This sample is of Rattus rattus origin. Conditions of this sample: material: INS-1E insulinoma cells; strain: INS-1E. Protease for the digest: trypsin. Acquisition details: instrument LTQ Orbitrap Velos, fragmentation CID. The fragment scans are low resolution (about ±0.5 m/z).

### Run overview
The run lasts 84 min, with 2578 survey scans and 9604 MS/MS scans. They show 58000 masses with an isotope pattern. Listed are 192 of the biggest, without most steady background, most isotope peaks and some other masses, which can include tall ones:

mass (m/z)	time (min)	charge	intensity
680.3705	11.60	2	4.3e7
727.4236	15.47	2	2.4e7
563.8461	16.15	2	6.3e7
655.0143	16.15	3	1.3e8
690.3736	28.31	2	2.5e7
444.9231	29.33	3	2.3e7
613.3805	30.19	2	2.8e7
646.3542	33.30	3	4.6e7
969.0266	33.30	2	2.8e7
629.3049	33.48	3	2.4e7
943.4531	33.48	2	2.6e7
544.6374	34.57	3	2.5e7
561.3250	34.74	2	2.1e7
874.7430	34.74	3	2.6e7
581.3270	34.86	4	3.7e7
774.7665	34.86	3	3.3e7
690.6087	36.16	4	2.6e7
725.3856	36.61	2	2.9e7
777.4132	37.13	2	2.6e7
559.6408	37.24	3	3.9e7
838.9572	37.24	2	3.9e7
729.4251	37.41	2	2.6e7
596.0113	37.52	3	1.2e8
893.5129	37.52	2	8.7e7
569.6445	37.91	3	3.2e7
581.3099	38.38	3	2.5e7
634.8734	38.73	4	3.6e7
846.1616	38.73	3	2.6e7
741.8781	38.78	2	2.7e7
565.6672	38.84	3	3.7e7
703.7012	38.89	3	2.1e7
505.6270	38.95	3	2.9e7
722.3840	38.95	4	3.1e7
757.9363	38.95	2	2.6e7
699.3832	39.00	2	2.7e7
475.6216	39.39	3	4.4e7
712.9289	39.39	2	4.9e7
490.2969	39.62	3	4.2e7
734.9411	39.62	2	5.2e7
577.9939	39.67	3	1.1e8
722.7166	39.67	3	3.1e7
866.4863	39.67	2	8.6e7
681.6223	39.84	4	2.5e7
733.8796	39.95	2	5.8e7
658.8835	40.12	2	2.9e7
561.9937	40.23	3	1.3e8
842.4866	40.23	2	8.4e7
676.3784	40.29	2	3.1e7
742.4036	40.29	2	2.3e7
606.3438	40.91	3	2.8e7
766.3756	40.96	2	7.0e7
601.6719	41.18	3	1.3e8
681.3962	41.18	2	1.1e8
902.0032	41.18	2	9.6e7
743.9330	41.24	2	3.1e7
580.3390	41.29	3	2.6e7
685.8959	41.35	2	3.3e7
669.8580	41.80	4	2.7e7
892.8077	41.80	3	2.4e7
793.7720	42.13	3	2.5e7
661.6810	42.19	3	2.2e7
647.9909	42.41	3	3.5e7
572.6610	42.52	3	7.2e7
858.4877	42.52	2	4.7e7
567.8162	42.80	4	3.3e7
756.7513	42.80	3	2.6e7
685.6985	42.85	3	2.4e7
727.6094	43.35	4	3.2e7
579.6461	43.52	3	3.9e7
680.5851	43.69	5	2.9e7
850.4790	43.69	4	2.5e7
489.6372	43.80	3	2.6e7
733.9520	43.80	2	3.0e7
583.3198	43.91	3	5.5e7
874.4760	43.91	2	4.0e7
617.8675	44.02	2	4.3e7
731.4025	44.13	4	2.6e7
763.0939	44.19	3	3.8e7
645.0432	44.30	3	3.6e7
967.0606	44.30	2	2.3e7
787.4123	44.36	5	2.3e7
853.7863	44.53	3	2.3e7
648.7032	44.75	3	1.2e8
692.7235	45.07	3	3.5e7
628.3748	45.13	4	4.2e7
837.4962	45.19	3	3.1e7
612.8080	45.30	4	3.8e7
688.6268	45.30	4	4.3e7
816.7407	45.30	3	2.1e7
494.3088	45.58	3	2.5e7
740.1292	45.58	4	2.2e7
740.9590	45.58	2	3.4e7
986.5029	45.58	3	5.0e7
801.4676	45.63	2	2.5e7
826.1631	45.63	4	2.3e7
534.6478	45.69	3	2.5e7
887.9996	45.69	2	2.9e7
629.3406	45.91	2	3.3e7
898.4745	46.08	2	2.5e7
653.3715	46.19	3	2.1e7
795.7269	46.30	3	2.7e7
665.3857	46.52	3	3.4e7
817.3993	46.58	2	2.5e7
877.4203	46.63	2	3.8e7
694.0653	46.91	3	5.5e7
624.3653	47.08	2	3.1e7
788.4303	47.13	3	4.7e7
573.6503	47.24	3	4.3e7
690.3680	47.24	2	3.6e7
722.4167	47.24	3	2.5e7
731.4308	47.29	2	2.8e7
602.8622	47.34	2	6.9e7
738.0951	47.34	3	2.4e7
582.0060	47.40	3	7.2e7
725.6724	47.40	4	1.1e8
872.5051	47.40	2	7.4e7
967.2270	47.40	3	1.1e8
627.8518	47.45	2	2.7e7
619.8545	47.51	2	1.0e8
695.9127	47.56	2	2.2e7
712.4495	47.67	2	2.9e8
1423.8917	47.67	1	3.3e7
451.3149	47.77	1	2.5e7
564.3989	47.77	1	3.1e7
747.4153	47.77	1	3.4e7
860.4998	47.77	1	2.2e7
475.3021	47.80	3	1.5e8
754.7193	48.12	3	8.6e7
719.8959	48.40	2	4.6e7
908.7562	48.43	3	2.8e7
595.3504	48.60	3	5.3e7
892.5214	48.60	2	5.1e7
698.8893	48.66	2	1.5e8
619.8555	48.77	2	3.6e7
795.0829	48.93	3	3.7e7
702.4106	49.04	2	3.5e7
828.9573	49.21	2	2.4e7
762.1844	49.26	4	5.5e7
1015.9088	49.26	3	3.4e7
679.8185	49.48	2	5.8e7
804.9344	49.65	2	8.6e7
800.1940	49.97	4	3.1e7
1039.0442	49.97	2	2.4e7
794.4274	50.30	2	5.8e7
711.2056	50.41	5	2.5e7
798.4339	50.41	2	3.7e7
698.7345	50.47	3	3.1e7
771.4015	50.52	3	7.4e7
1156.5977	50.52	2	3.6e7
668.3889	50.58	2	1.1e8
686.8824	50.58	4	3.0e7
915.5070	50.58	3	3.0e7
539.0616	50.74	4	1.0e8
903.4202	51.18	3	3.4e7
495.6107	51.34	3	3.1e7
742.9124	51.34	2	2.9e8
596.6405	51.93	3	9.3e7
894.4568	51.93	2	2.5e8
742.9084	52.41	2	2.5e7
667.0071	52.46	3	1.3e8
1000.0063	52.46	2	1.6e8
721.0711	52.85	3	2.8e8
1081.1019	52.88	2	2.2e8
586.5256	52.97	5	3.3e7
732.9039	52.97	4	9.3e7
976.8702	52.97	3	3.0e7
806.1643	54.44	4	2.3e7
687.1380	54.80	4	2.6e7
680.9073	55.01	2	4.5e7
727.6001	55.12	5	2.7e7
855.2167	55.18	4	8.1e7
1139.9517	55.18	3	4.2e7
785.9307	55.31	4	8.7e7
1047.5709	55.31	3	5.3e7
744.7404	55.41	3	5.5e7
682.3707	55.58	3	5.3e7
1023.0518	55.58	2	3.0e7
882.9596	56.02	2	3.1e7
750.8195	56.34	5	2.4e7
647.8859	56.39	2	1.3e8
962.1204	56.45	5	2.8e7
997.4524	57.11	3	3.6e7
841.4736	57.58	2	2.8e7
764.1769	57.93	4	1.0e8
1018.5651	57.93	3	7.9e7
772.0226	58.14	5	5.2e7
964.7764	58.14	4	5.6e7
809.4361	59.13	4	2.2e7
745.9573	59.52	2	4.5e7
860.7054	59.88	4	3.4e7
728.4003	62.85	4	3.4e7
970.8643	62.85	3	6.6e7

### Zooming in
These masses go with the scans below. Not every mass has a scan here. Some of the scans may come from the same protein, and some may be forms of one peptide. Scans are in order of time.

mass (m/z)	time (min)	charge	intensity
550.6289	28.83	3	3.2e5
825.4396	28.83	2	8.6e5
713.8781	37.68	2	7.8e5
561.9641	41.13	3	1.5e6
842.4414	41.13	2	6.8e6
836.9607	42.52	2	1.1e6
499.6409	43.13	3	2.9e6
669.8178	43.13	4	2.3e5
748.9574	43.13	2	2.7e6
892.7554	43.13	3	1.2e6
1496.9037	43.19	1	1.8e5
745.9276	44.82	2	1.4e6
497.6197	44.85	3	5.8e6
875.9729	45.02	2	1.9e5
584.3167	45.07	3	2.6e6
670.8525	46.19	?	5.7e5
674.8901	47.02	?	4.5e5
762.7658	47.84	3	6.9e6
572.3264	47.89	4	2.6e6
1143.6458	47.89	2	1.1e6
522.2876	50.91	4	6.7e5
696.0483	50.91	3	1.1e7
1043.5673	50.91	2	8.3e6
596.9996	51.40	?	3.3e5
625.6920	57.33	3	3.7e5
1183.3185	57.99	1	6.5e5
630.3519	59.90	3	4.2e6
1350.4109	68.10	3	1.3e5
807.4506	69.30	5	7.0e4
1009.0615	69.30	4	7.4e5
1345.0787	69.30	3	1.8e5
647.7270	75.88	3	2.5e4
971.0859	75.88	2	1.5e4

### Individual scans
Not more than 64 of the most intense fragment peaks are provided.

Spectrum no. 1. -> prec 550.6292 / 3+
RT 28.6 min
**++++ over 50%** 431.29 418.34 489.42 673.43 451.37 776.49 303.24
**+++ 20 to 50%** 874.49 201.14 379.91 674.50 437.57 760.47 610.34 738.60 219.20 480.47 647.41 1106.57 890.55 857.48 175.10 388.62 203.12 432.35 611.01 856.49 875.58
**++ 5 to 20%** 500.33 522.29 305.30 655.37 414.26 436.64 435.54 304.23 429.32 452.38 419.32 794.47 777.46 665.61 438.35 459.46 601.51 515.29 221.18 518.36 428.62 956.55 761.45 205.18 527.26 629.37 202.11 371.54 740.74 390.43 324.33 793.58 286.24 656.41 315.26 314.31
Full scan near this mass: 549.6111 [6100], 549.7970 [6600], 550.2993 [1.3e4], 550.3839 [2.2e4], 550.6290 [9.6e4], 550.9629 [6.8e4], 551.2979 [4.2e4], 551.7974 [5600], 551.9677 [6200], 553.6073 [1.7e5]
Fragment assignments:
175.10: y1
303.24: y2
431.29: y3
673.43: y5
760.47: y6
874.49: y7
437.57: y7++
418.34: b1
647.41: b3
776.49: b4
890.55: b5
489.42: b6++
1106.57: b7
610.34: b8++
738.60: b10++
286.24: y2-NH3
414.26: y3-NH3
655.37: y5-H2O
856.49: y7-H2O
857.48: y7-NH3
480.47: b6-H2O++
601.51: b8-H2O++
665.61: b9-H2O++
390.43: a1
518.36: a2
419.32: b1 M+1
432.35: y3 M+1
761.45: y6 M+1
777.46: b4 M+1
875.58: y7 M+1
Putative peptide: [iTRAQ8plex]-LQTENSELQQR 99%
From: General vesicular transport factor p115 (Uso1, P41542, Rattus norvegicus)

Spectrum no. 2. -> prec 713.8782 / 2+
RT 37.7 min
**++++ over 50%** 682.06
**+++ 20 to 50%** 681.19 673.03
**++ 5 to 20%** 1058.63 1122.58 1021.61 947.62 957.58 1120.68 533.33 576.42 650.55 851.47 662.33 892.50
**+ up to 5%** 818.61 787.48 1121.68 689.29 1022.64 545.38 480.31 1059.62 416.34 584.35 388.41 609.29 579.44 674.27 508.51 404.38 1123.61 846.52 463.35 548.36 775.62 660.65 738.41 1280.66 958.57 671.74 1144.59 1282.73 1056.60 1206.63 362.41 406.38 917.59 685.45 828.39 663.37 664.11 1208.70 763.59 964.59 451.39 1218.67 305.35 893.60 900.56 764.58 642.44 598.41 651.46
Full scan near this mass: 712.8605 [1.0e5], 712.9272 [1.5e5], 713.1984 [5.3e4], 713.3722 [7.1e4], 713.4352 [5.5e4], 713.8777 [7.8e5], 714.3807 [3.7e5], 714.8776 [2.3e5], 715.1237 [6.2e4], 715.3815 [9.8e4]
Fragment assignments:
480.31: y4
609.29: y5
738.41: y6
851.47: y7
964.59: y8
1021.61: y9
406.38: b1
463.35: b2
576.42: b3
818.61: b5
947.62: b6
548.36: a3
1022.64: y9 M+1
Putative peptide: [iTRAQ8plex]-TGILEESM[Oxidation]AR 90%
From: Synaptopodin (Synpo, Q9Z327, Rattus norvegicus)

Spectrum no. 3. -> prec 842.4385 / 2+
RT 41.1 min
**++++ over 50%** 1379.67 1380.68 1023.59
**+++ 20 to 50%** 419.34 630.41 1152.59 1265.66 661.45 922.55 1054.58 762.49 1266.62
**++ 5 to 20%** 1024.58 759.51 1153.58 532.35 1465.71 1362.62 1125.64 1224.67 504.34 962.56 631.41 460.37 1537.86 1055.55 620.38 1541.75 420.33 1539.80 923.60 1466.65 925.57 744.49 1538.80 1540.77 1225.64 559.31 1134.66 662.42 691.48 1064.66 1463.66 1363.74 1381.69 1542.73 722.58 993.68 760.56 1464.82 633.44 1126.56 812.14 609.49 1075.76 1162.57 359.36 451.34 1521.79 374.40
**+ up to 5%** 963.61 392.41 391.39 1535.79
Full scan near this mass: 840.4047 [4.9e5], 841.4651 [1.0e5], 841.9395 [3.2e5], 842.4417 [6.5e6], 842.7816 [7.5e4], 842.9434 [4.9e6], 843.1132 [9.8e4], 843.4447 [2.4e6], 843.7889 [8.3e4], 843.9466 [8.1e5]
Fragment assignments:
359.36: y3
460.37: y4
559.31: y5
630.41: y6
759.51: y7
922.55: y8
1023.59: y9
1152.59: y10
1265.66: y11
419.34: b1
532.35: b2
661.45: b3
762.49: b4
925.57: b5
1054.58: b6
1125.64: b7
1224.67: b8
1134.66: y10-H2O
744.49: b4-H2O
391.39: a1
504.34: a2
420.33: b1 M+1
631.41: y6 M+1
662.42: b3 M+1
760.56: y7 M+1
923.60: y8 M+1
1024.58: y9 M+1
1055.55: b6 M+1
1126.56: b7 M+1
1153.58: y10 M+1
1225.64: b8 M+1
1266.62: y11 M+1
Putative peptide: [iTRAQ8plex]-NLETYEAVTSPR 90%
From: Protein-glucosylgalactosylhydroxylysine glucosidase (Pgghg, A6HXL9, Rattus norvegicus)

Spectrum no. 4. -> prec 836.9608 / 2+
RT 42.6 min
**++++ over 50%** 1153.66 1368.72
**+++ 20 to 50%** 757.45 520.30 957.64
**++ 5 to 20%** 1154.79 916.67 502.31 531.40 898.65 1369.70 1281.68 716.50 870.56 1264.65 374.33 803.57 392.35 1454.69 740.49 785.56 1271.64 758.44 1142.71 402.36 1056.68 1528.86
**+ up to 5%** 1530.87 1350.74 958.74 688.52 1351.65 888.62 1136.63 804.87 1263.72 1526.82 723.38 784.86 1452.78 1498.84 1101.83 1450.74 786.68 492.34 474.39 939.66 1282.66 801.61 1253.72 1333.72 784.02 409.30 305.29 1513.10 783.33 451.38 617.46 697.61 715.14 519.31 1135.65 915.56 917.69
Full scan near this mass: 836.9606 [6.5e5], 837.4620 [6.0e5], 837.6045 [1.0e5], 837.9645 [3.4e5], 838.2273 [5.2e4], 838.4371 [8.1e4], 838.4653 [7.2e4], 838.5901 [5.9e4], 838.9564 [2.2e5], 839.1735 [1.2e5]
Fragment assignments:
402.36: y3
531.40: y4
757.45: y6
870.56: y7
957.64: y8
1056.68: y9
1153.66: y10
1281.68: y11
392.35: b1
520.30: b2
617.46: b3
716.50: b4
803.57: b5
916.67: b6
1142.71: b8
1271.64: b9
1498.84: b11
740.49: y6-NH3
939.66: y8-H2O
1135.65: y10-H2O
1136.63: y10-NH3
1263.72: y11-H2O
1264.65: y11-NH3
502.31: b2-H2O
785.56: b5-H2O
898.65: b6-H2O
1253.72: b9-H2O
492.34: a2
688.52: a4
888.62: a6
758.44: y6 M+1
786.68: b5-H2O M+1
917.69: b6 M+1
958.74: y8 M+1
1154.79: y10 M+1
1282.66: y11 M+1
Putative peptide: [iTRAQ8plex]-SQPVSLPEELNR 99%
From: RNA polymerase-associated protein RTF1 homolog (Rtf1, A0A8I6AGX2, Rattus norvegicus)

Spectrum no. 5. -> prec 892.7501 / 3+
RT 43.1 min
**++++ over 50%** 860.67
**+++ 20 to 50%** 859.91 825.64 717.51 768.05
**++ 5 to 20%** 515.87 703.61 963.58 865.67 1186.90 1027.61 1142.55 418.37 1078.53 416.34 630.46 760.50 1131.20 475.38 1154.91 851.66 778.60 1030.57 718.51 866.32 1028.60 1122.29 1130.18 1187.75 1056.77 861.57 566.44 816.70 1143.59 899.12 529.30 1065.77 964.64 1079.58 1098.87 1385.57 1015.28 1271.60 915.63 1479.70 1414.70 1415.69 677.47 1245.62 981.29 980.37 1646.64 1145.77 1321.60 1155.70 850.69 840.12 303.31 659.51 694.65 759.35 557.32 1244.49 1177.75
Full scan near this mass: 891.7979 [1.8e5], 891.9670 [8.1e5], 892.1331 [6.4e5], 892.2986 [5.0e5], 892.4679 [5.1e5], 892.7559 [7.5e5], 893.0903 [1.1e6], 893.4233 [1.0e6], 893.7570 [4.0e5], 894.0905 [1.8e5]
Fragment assignments:
303.31: y2
416.34: y3
529.30: y4
630.46: y5
717.51: y6
1027.61: y8
1142.55: y9
1271.60: y10
1385.57: y11
1646.64: y13
1130.18: y19++
418.37: b1
475.38: b2
677.47: b4
778.60: b5
915.63: b6
1030.57: b7
515.87: b7++
566.44: b8++
703.61: b10++
768.05: b11++
825.64: b12++
899.12: b13++
980.37: b14++
1131.20: b17++
659.51: b4-H2O
760.50: b5-H2O
1065.77: b16-H2O++
1122.29: b17-H2O++
718.51: y6 M+1
1028.60: y8 M+1
1143.59: y9 M+1
Putative peptide: [iTRAQ8plex]-LGTTTHDTC[Carbamidomethyl]NEDM[Oxidation]YSTLLQR 99%
From: Family with sequence similarity 193, member A (Fam193a, D3ZIG8, Rattus norvegicus)

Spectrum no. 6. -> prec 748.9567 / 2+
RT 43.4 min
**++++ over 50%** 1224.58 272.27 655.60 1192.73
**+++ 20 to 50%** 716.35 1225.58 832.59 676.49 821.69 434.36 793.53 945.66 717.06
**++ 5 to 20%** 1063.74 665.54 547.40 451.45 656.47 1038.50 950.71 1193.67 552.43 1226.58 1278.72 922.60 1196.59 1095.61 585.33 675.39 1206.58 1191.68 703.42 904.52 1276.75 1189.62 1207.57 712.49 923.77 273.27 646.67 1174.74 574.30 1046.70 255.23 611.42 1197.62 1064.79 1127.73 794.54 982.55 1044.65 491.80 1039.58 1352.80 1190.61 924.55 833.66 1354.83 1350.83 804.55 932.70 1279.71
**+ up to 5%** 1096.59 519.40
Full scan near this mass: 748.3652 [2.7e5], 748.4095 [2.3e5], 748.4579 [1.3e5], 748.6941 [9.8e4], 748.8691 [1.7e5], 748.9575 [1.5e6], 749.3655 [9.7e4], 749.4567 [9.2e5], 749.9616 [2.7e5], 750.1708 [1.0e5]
Fragment assignments:
451.45: y1
552.43: y2
665.54: y3
821.69: y5
950.71: y6
1063.74: y7
434.36: b1
547.40: b2
676.49: b3
832.59: b5
945.66: b6
932.70: y6-H2O
519.40: a2
833.66: b5 M+1
1064.79: y7 M+1
Putative peptide: [iTRAQ8plex]-ELEGVITK[iTRAQ8plex] 98%
From: General vesicular transport factor p115 (Uso1, P41542, Rattus norvegicus)

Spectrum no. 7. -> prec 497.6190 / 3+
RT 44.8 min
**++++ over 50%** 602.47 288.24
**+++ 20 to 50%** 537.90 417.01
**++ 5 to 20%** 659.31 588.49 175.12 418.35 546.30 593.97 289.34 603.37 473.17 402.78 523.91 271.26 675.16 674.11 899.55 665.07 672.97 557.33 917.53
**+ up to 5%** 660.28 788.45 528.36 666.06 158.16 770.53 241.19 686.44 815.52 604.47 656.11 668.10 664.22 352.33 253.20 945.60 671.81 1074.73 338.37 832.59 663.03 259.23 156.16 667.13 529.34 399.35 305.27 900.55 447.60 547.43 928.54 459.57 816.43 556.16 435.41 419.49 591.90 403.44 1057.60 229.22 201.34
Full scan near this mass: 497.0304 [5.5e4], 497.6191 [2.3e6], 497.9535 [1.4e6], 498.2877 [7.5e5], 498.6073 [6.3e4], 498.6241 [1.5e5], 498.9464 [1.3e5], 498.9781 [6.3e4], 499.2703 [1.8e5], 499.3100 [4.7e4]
Fragment assignments:
175.12: y1
288.24: y2
546.30: y4
659.31: y5
788.45: y6
917.53: y7
418.35: b1
352.33: b3++
832.59: b4
417.01: b4++
945.60: b5
1074.73: b6
602.47: b7++
158.16: y1-NH3
271.26: y2-NH3
399.35: y3-H2O
686.44: b3-NH3
815.52: b4-NH3
419.49: b1 M+1
547.43: y4 M+1
660.28: y5 M+1
816.43: b4-NH3 M+1
Putative peptide: [iTRAQ8plex]-LREEIEELR 99%
From: General vesicular transport factor p115 (Uso1, P41542, Rattus norvegicus)

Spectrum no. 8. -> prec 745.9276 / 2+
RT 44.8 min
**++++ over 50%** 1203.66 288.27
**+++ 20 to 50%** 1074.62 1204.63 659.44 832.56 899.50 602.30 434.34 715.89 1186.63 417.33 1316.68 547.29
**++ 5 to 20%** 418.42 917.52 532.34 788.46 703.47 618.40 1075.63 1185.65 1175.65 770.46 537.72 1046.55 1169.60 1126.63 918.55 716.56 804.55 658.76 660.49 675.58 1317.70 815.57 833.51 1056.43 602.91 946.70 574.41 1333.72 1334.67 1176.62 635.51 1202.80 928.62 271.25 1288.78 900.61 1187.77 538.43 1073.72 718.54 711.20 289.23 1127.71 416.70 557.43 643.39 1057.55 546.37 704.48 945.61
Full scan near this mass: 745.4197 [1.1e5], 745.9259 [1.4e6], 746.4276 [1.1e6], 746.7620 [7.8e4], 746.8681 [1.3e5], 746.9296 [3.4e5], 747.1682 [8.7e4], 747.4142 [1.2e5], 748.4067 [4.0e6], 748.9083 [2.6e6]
The same neutral mass as scan 7, at another charge and at about the same time. The peaks in common include scan 7's b4, b5, b6, y2, y5, y6 and y7.
Fragment assignments:
288.27: y2
417.33: y3
659.44: y5
788.46: y6
917.52: y7
1073.72: y8
574.41: b2
703.47: b3
832.56: b4
945.61: b5
1074.62: b6
1203.66: b7
1316.68: b8
271.25: y2-NH3
770.46: y6-H2O
899.50: y7-H2O
557.43: b2-NH3
815.57: b4-NH3
928.62: b5-NH3
1185.65: b7-H2O
1186.63: b7-NH3
675.58: a3
804.55: a4
1288.78: a8
660.49: y5 M+1
704.48: b3 M+1
833.51: b4 M+1
900.61: y7-H2O M+1
918.55: y7 M+1
1075.63: b6 M+1
1187.77: b7-NH3 M+1
1204.63: b7 M+1
1317.70: b8 M+1
Putative peptide: [iTRAQ8plex]-LREEIEELR 99%
From: General vesicular transport factor p115 (Uso1, P41542, Rattus norvegicus)

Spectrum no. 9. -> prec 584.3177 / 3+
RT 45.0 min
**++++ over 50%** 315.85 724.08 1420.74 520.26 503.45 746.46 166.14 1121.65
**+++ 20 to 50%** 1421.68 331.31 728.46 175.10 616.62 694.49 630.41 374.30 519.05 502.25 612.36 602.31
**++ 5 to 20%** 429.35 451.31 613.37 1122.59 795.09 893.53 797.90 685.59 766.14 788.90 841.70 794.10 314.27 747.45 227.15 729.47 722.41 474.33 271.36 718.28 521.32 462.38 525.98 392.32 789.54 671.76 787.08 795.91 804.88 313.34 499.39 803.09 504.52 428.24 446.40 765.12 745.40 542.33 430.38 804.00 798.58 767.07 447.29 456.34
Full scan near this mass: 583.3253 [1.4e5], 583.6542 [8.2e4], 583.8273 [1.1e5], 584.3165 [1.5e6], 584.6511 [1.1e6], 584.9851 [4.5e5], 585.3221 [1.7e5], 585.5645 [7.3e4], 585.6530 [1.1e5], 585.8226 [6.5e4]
Fragment assignments:
175.10: y1
331.31: y2
166.14: y2++
446.40: y3
630.41: y5
315.85: y5++
745.40: y6
503.45: y8++
616.62: y10++
392.32: b1
520.26: b2
746.46: b4
893.53: b5
1121.65: b7
1420.74: b10
788.90: b11++
313.34: y2-H2O
314.27: y2-NH3
428.24: y3-H2O
542.33: y4-NH3
612.36: y5-H2O
502.25: b2-H2O
728.46: b4-H2O
521.32: b2 M+1
729.47: b4-H2O M+1
747.45: b4 M+1
1122.59: b7 M+1
1421.68: b10 M+1
Putative peptide: [iTRAQ8plex]-SQPEFLDAIDRR 99%
From: Activating transcription factor 6 beta (Atf6b, F7ERH6, Rattus norvegicus)

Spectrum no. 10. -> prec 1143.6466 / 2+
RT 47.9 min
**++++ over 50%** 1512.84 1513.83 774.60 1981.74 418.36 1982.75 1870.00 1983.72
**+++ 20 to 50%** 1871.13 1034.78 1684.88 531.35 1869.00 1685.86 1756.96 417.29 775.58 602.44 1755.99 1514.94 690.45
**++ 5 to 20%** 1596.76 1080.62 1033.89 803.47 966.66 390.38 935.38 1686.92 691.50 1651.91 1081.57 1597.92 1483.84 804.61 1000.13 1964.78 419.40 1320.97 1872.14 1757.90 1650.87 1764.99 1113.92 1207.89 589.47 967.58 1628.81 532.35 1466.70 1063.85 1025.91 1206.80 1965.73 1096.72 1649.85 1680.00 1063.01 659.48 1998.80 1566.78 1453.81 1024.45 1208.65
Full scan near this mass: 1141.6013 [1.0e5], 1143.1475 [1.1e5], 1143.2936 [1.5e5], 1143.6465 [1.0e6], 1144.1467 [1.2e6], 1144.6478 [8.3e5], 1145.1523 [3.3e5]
Fragment assignments:
417.29: y3
532.35: y4
589.47: y5
690.45: y6
803.47: y7
966.66: y8
1080.62: y9
1512.84: y10
1684.88: y12
1755.99: y13
1869.00: y14
418.36: b1
531.35: b2
602.44: b3
659.48: b4
774.60: b5
1206.80: b6
1320.97: b7
1483.84: b8
1870.00: b12
1000.13: b13++
1680.00: b10-H2O
390.38: a1
935.38: y14++ or b12++
419.40: b1 M+1
691.50: y6 M+1
775.58: b5 M+1
967.58: y8 M+1
1081.57: y9 M+1
1513.83: y10 M+1
1685.86: y12 M+1
1756.96: y13 M+1
1871.13: b12 M+1
Putative peptide: [iTRAQ8plex]-ILAGDK[iTRAQ8plex]NYITGDELR 99%
From: Alpha-actinin-1 (Actn1, Q9Z1P2, Rattus norvegicus)

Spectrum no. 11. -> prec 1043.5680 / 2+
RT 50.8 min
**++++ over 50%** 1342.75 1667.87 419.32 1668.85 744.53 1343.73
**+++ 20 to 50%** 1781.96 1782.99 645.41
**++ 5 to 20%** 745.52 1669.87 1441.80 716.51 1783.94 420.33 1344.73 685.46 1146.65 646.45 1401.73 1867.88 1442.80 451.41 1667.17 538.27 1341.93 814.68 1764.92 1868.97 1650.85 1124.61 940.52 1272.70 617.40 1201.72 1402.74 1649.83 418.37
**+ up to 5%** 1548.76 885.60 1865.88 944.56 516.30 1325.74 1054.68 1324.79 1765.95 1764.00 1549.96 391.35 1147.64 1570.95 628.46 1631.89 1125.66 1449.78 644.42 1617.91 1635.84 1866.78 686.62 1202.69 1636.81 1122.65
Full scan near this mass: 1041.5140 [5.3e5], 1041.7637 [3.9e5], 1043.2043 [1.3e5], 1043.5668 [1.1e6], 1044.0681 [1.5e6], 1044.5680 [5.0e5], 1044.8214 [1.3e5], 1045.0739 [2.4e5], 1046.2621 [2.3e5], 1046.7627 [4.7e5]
Fragment assignments:
451.41: y1
538.27: y2
685.46: y3
814.68: y4
885.60: y5
1146.65: y7
1342.75: y9
1441.80: y10
1570.95: y11
1667.87: y12
419.32: b1
516.30: b2
645.41: b3
744.53: b4
940.52: b6
1054.68: b7
1201.72: b8
1272.70: b9
1401.73: b10
1548.76: b11
1635.84: b12
1324.79: y9-H2O
1325.74: y9-NH3
1649.83: y12-H2O
1650.85: y12-NH3
628.46: b3-NH3
1617.91: b12-H2O
391.35: a1
617.40: a3
716.51: a4
420.33: b1 M+1
646.45: b3 M+1
686.62: y3 M+1
745.52: b4 M+1
1147.64: y7 M+1
1202.69: b8 M+1
1343.73: y9 M+1
1402.74: b10 M+1
1442.80: y10 M+1
1549.96: b11 M+1
1636.81: b12 M+1
1668.85: y12 M+1
Putative peptide: [iTRAQ8plex]-NPEVPVNFAEFSK[iTRAQ8plex] 99%
From: High mobility group box 3 like 1 (Hmgb3, A0A0G2JVF5, Rattus norvegicus)

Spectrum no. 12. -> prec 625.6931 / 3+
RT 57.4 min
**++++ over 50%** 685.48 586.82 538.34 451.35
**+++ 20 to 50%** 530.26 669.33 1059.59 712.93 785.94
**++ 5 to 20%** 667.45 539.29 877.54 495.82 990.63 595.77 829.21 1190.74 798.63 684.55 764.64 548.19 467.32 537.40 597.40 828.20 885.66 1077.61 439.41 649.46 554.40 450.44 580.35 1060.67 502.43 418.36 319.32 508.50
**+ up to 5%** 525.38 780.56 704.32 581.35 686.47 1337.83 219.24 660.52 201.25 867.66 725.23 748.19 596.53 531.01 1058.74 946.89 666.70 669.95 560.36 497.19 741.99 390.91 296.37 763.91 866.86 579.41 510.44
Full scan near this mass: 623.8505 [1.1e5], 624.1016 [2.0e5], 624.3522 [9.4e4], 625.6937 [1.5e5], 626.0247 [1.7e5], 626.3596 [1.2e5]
Fragment assignments:
451.35: y1
538.34: y2
685.48: y3
798.63: y4
885.66: y5
764.64: b4
877.54: b5
439.41: b5++
990.63: b6
495.82: b6++
1077.61: b7
1190.74: b8
595.77: b8++
1337.83: b9
669.33: b9++
712.93: b10++
667.45: y3-H2O
780.56: y4-H2O
1059.59: b7-H2O
586.82: b8-H2O++
660.52: b9-H2O++
530.26: b7-H2O++ or b2-H2O
548.19: y7-NH3++ or b2
539.29: y2 M+1
686.47: y3 M+1
Putative peptide: [iTRAQ8plex]-NESEILSLFSK[iTRAQ8plex] 99%
From: Asparagine synthetase domain-containing protein 1 (Asnsd1, A6INT9, Rattus norvegicus)

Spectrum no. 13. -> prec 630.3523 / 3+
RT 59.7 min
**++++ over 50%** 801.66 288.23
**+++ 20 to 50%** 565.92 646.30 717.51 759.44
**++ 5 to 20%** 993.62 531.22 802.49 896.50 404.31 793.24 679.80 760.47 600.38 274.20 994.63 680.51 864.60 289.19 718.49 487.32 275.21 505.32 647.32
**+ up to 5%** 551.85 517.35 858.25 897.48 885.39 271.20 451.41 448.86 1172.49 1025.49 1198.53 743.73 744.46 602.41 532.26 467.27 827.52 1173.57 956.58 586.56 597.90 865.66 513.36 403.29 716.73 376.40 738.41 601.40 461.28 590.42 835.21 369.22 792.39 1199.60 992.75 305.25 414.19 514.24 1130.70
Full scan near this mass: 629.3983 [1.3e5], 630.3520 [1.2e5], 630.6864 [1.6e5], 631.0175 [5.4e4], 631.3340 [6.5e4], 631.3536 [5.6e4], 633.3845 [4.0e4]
Fragment assignments:
288.23: y2
403.29: y3
531.22: y4
646.30: y5
759.44: y6
896.50: y7
448.86: y7++
1025.49: y8
404.31: b1
505.32: b2
717.51: b4
864.60: b5
993.62: b6
1130.70: b7
565.92: b7++
679.80: b9++
801.66: b11++
271.20: y2-NH3
487.32: b2-H2O
600.38: b3-H2O
376.40: a1
590.42: a3
532.26: y4 M+1
601.40: b3-H2O M+1
647.32: y5 M+1
718.49: b4 M+1
760.47: y6 M+1
865.66: b5 M+1
897.48: y7 M+1
994.63: b6 M+1
Putative peptide: [iTRAQ8plex]-VTLVFEHIDQDLR 99%
From: Cyclin-dependent kinase 4 (Cdk4, P35426, Rattus norvegicus)

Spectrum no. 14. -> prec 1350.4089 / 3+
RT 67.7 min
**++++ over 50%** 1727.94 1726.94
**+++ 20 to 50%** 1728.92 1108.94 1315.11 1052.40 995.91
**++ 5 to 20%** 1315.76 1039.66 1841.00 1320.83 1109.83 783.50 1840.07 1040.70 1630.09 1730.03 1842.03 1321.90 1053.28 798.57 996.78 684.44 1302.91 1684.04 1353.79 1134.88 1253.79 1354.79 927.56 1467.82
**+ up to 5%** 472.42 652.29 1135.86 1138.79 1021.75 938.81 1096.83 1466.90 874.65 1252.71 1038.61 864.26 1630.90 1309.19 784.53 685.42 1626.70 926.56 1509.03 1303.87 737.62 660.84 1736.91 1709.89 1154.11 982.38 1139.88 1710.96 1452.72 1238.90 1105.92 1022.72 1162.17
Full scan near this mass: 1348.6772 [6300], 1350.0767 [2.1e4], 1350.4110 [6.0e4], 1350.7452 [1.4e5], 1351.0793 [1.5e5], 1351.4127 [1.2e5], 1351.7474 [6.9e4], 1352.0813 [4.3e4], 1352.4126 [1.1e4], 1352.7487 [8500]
Fragment assignments: no assignments
Putative peptide: unidentified

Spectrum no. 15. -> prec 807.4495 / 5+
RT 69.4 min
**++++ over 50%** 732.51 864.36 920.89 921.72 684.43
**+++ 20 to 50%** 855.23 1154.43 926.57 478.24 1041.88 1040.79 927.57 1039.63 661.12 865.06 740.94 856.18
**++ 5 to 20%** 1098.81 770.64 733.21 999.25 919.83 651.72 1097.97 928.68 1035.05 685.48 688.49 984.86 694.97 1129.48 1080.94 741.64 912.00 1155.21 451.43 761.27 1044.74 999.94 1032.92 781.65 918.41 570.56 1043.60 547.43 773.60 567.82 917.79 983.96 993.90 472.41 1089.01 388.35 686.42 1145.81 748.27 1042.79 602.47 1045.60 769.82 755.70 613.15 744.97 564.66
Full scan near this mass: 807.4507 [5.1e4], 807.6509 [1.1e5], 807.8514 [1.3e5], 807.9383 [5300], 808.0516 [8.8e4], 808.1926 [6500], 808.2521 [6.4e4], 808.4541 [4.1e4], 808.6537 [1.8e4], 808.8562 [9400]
Fragment assignments:
472.41: y4
684.43: y6
926.57: y8
1039.63: y9
864.36: y15++
920.89: y16++
1098.81: y19++
661.12: b7++
740.94: b8++
855.23: b10++
919.83: b11++
1154.43: b15++
685.48: y6 M+1
927.57: y8 M+1
Putative peptide: [iTRAQ8plex]-K[iTRAQ8plex]GQVLSVC[Carbamidomethyl]VEEENIIPYITNVLQNPDLALR 90%
From: Clathrin heavy chain 1 (Cltc, P11442, Rattus norvegicus)

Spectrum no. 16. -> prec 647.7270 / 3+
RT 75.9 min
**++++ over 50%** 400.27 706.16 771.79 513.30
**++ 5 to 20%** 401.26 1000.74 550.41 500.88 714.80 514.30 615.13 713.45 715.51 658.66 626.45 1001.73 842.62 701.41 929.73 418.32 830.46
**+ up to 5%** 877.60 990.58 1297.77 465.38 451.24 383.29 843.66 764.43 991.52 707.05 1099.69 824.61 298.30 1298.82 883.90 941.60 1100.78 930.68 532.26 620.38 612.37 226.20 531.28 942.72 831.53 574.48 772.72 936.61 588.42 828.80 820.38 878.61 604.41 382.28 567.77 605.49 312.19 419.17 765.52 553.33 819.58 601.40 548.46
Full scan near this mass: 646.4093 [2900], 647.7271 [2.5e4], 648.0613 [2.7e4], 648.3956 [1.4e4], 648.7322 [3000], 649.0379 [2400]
Fragment assignments:
400.27: y4
513.30: y5
626.45: y6
713.45: y7
842.62: y8
941.60: y9
706.16: y14++
418.32: b1
701.41: b4
830.46: b5
929.73: b6
1000.74: b7
500.88: b7++
1099.69: b8
550.41: b8++
615.13: b9++
658.66: b10++
714.80: b11++
771.79: b12++
383.29: y4-NH3
1297.77: b10-H2O
401.26: y4 M+1
419.17: b1 M+1
514.30: y5 M+1
831.53: b5 M+1
843.66: y8 M+1
930.68: b6 M+1
1001.73: b7 M+1
1100.78: b8 M+1
1298.82: b10-H2O M+1
Putative peptide: [iTRAQ8plex]-ILGIEVAVESLLPGAR 99%
From: RCG45278, isoform CRA_a (Jcad, A6K9F8, Rattus norvegicus)

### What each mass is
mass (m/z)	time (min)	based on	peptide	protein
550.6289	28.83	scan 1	[iTRAQ8plex]-LQTENSELQQR	Uso1
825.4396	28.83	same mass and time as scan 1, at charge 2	[iTRAQ8plex]-LQTENSELQQR	Uso1
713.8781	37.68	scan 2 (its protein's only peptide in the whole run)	[iTRAQ8plex]-TGILEESM[Oxidation]AR	Synpo (rests on one peptide)
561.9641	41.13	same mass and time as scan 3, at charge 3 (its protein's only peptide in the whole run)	[iTRAQ8plex]-NLETYEAVTSPR	Pgghg (rests on one peptide)
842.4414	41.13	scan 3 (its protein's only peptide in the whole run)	[iTRAQ8plex]-NLETYEAVTSPR	Pgghg (rests on one peptide)
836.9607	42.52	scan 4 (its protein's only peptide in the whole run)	[iTRAQ8plex]-SQPVSLPEELNR	Rtf1 (rests on one peptide)
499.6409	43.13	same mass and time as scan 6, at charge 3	[iTRAQ8plex]-ELEGVITK[iTRAQ8plex]	Uso1
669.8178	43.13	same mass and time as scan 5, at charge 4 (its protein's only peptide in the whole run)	[iTRAQ8plex]-LGTTTHDTC[Carbamidomethyl]NEDM[Oxidation]YSTLLQR	Fam193a (rests on one peptide)
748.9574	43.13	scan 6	[iTRAQ8plex]-ELEGVITK[iTRAQ8plex]	Uso1
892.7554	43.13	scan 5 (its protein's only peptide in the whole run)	[iTRAQ8plex]-LGTTTHDTC[Carbamidomethyl]NEDM[Oxidation]YSTLLQR	Fam193a (rests on one peptide)
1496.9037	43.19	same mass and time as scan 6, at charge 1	[iTRAQ8plex]-ELEGVITK[iTRAQ8plex]	Uso1
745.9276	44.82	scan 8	[iTRAQ8plex]-LREEIEELR	Uso1
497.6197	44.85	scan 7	[iTRAQ8plex]-LREEIEELR	Uso1
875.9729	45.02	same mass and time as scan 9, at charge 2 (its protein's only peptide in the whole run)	[iTRAQ8plex]-SQPEFLDAIDRR	Atf6b (rests on one peptide)
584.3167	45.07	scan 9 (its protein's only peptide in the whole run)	[iTRAQ8plex]-SQPEFLDAIDRR	Atf6b (rests on one peptide)
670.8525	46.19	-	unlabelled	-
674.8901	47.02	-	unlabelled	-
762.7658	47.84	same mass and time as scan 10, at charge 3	[iTRAQ8plex]-ILAGDK[iTRAQ8plex]NYITGDELR	Actn1
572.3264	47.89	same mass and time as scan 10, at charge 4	[iTRAQ8plex]-ILAGDK[iTRAQ8plex]NYITGDELR	Actn1
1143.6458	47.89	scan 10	[iTRAQ8plex]-ILAGDK[iTRAQ8plex]NYITGDELR	Actn1
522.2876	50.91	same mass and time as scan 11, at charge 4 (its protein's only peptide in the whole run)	[iTRAQ8plex]-NPEVPVNFAEFSK[iTRAQ8plex]	Hmgb3 (rests on one peptide)
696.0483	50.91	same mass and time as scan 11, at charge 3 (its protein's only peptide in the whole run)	[iTRAQ8plex]-NPEVPVNFAEFSK[iTRAQ8plex]	Hmgb3 (rests on one peptide)
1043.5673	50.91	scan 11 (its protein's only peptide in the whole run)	[iTRAQ8plex]-NPEVPVNFAEFSK[iTRAQ8plex]	Hmgb3 (rests on one peptide)
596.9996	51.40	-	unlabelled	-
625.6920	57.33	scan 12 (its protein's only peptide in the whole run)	[iTRAQ8plex]-NESEILSLFSK[iTRAQ8plex]	Asnsd1 (rests on one peptide)
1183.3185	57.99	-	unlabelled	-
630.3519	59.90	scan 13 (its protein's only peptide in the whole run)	[iTRAQ8plex]-VTLVFEHIDQDLR	Cdk4 (rests on one peptide)
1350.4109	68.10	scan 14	unlabelled	-
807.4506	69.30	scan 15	[iTRAQ8plex]-K[iTRAQ8plex]GQVLSVC[Carbamidomethyl]VEEENIIPYITNVLQNPDLALR	Cltc
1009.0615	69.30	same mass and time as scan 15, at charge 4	[iTRAQ8plex]-K[iTRAQ8plex]GQVLSVC[Carbamidomethyl]VEEENIIPYITNVLQNPDLALR	Cltc
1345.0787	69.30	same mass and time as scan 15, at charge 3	[iTRAQ8plex]-K[iTRAQ8plex]GQVLSVC[Carbamidomethyl]VEEENIIPYITNVLQNPDLALR	Cltc
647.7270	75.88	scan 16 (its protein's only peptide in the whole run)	[iTRAQ8plex]-ILGIEVAVESLLPGAR	Jcad (rests on one peptide)
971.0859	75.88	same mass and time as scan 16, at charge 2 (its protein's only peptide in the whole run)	[iTRAQ8plex]-ILGIEVAVESLLPGAR	Jcad (rests on one peptide)

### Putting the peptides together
- Scans 1, 6, 7 and 8: 3 peptides of General vesicular transport factor p115 (Uso1, P41542, Rattus norvegicus). These scans cover residues 619-626, 735-743 and 811-821 of its 959 residues.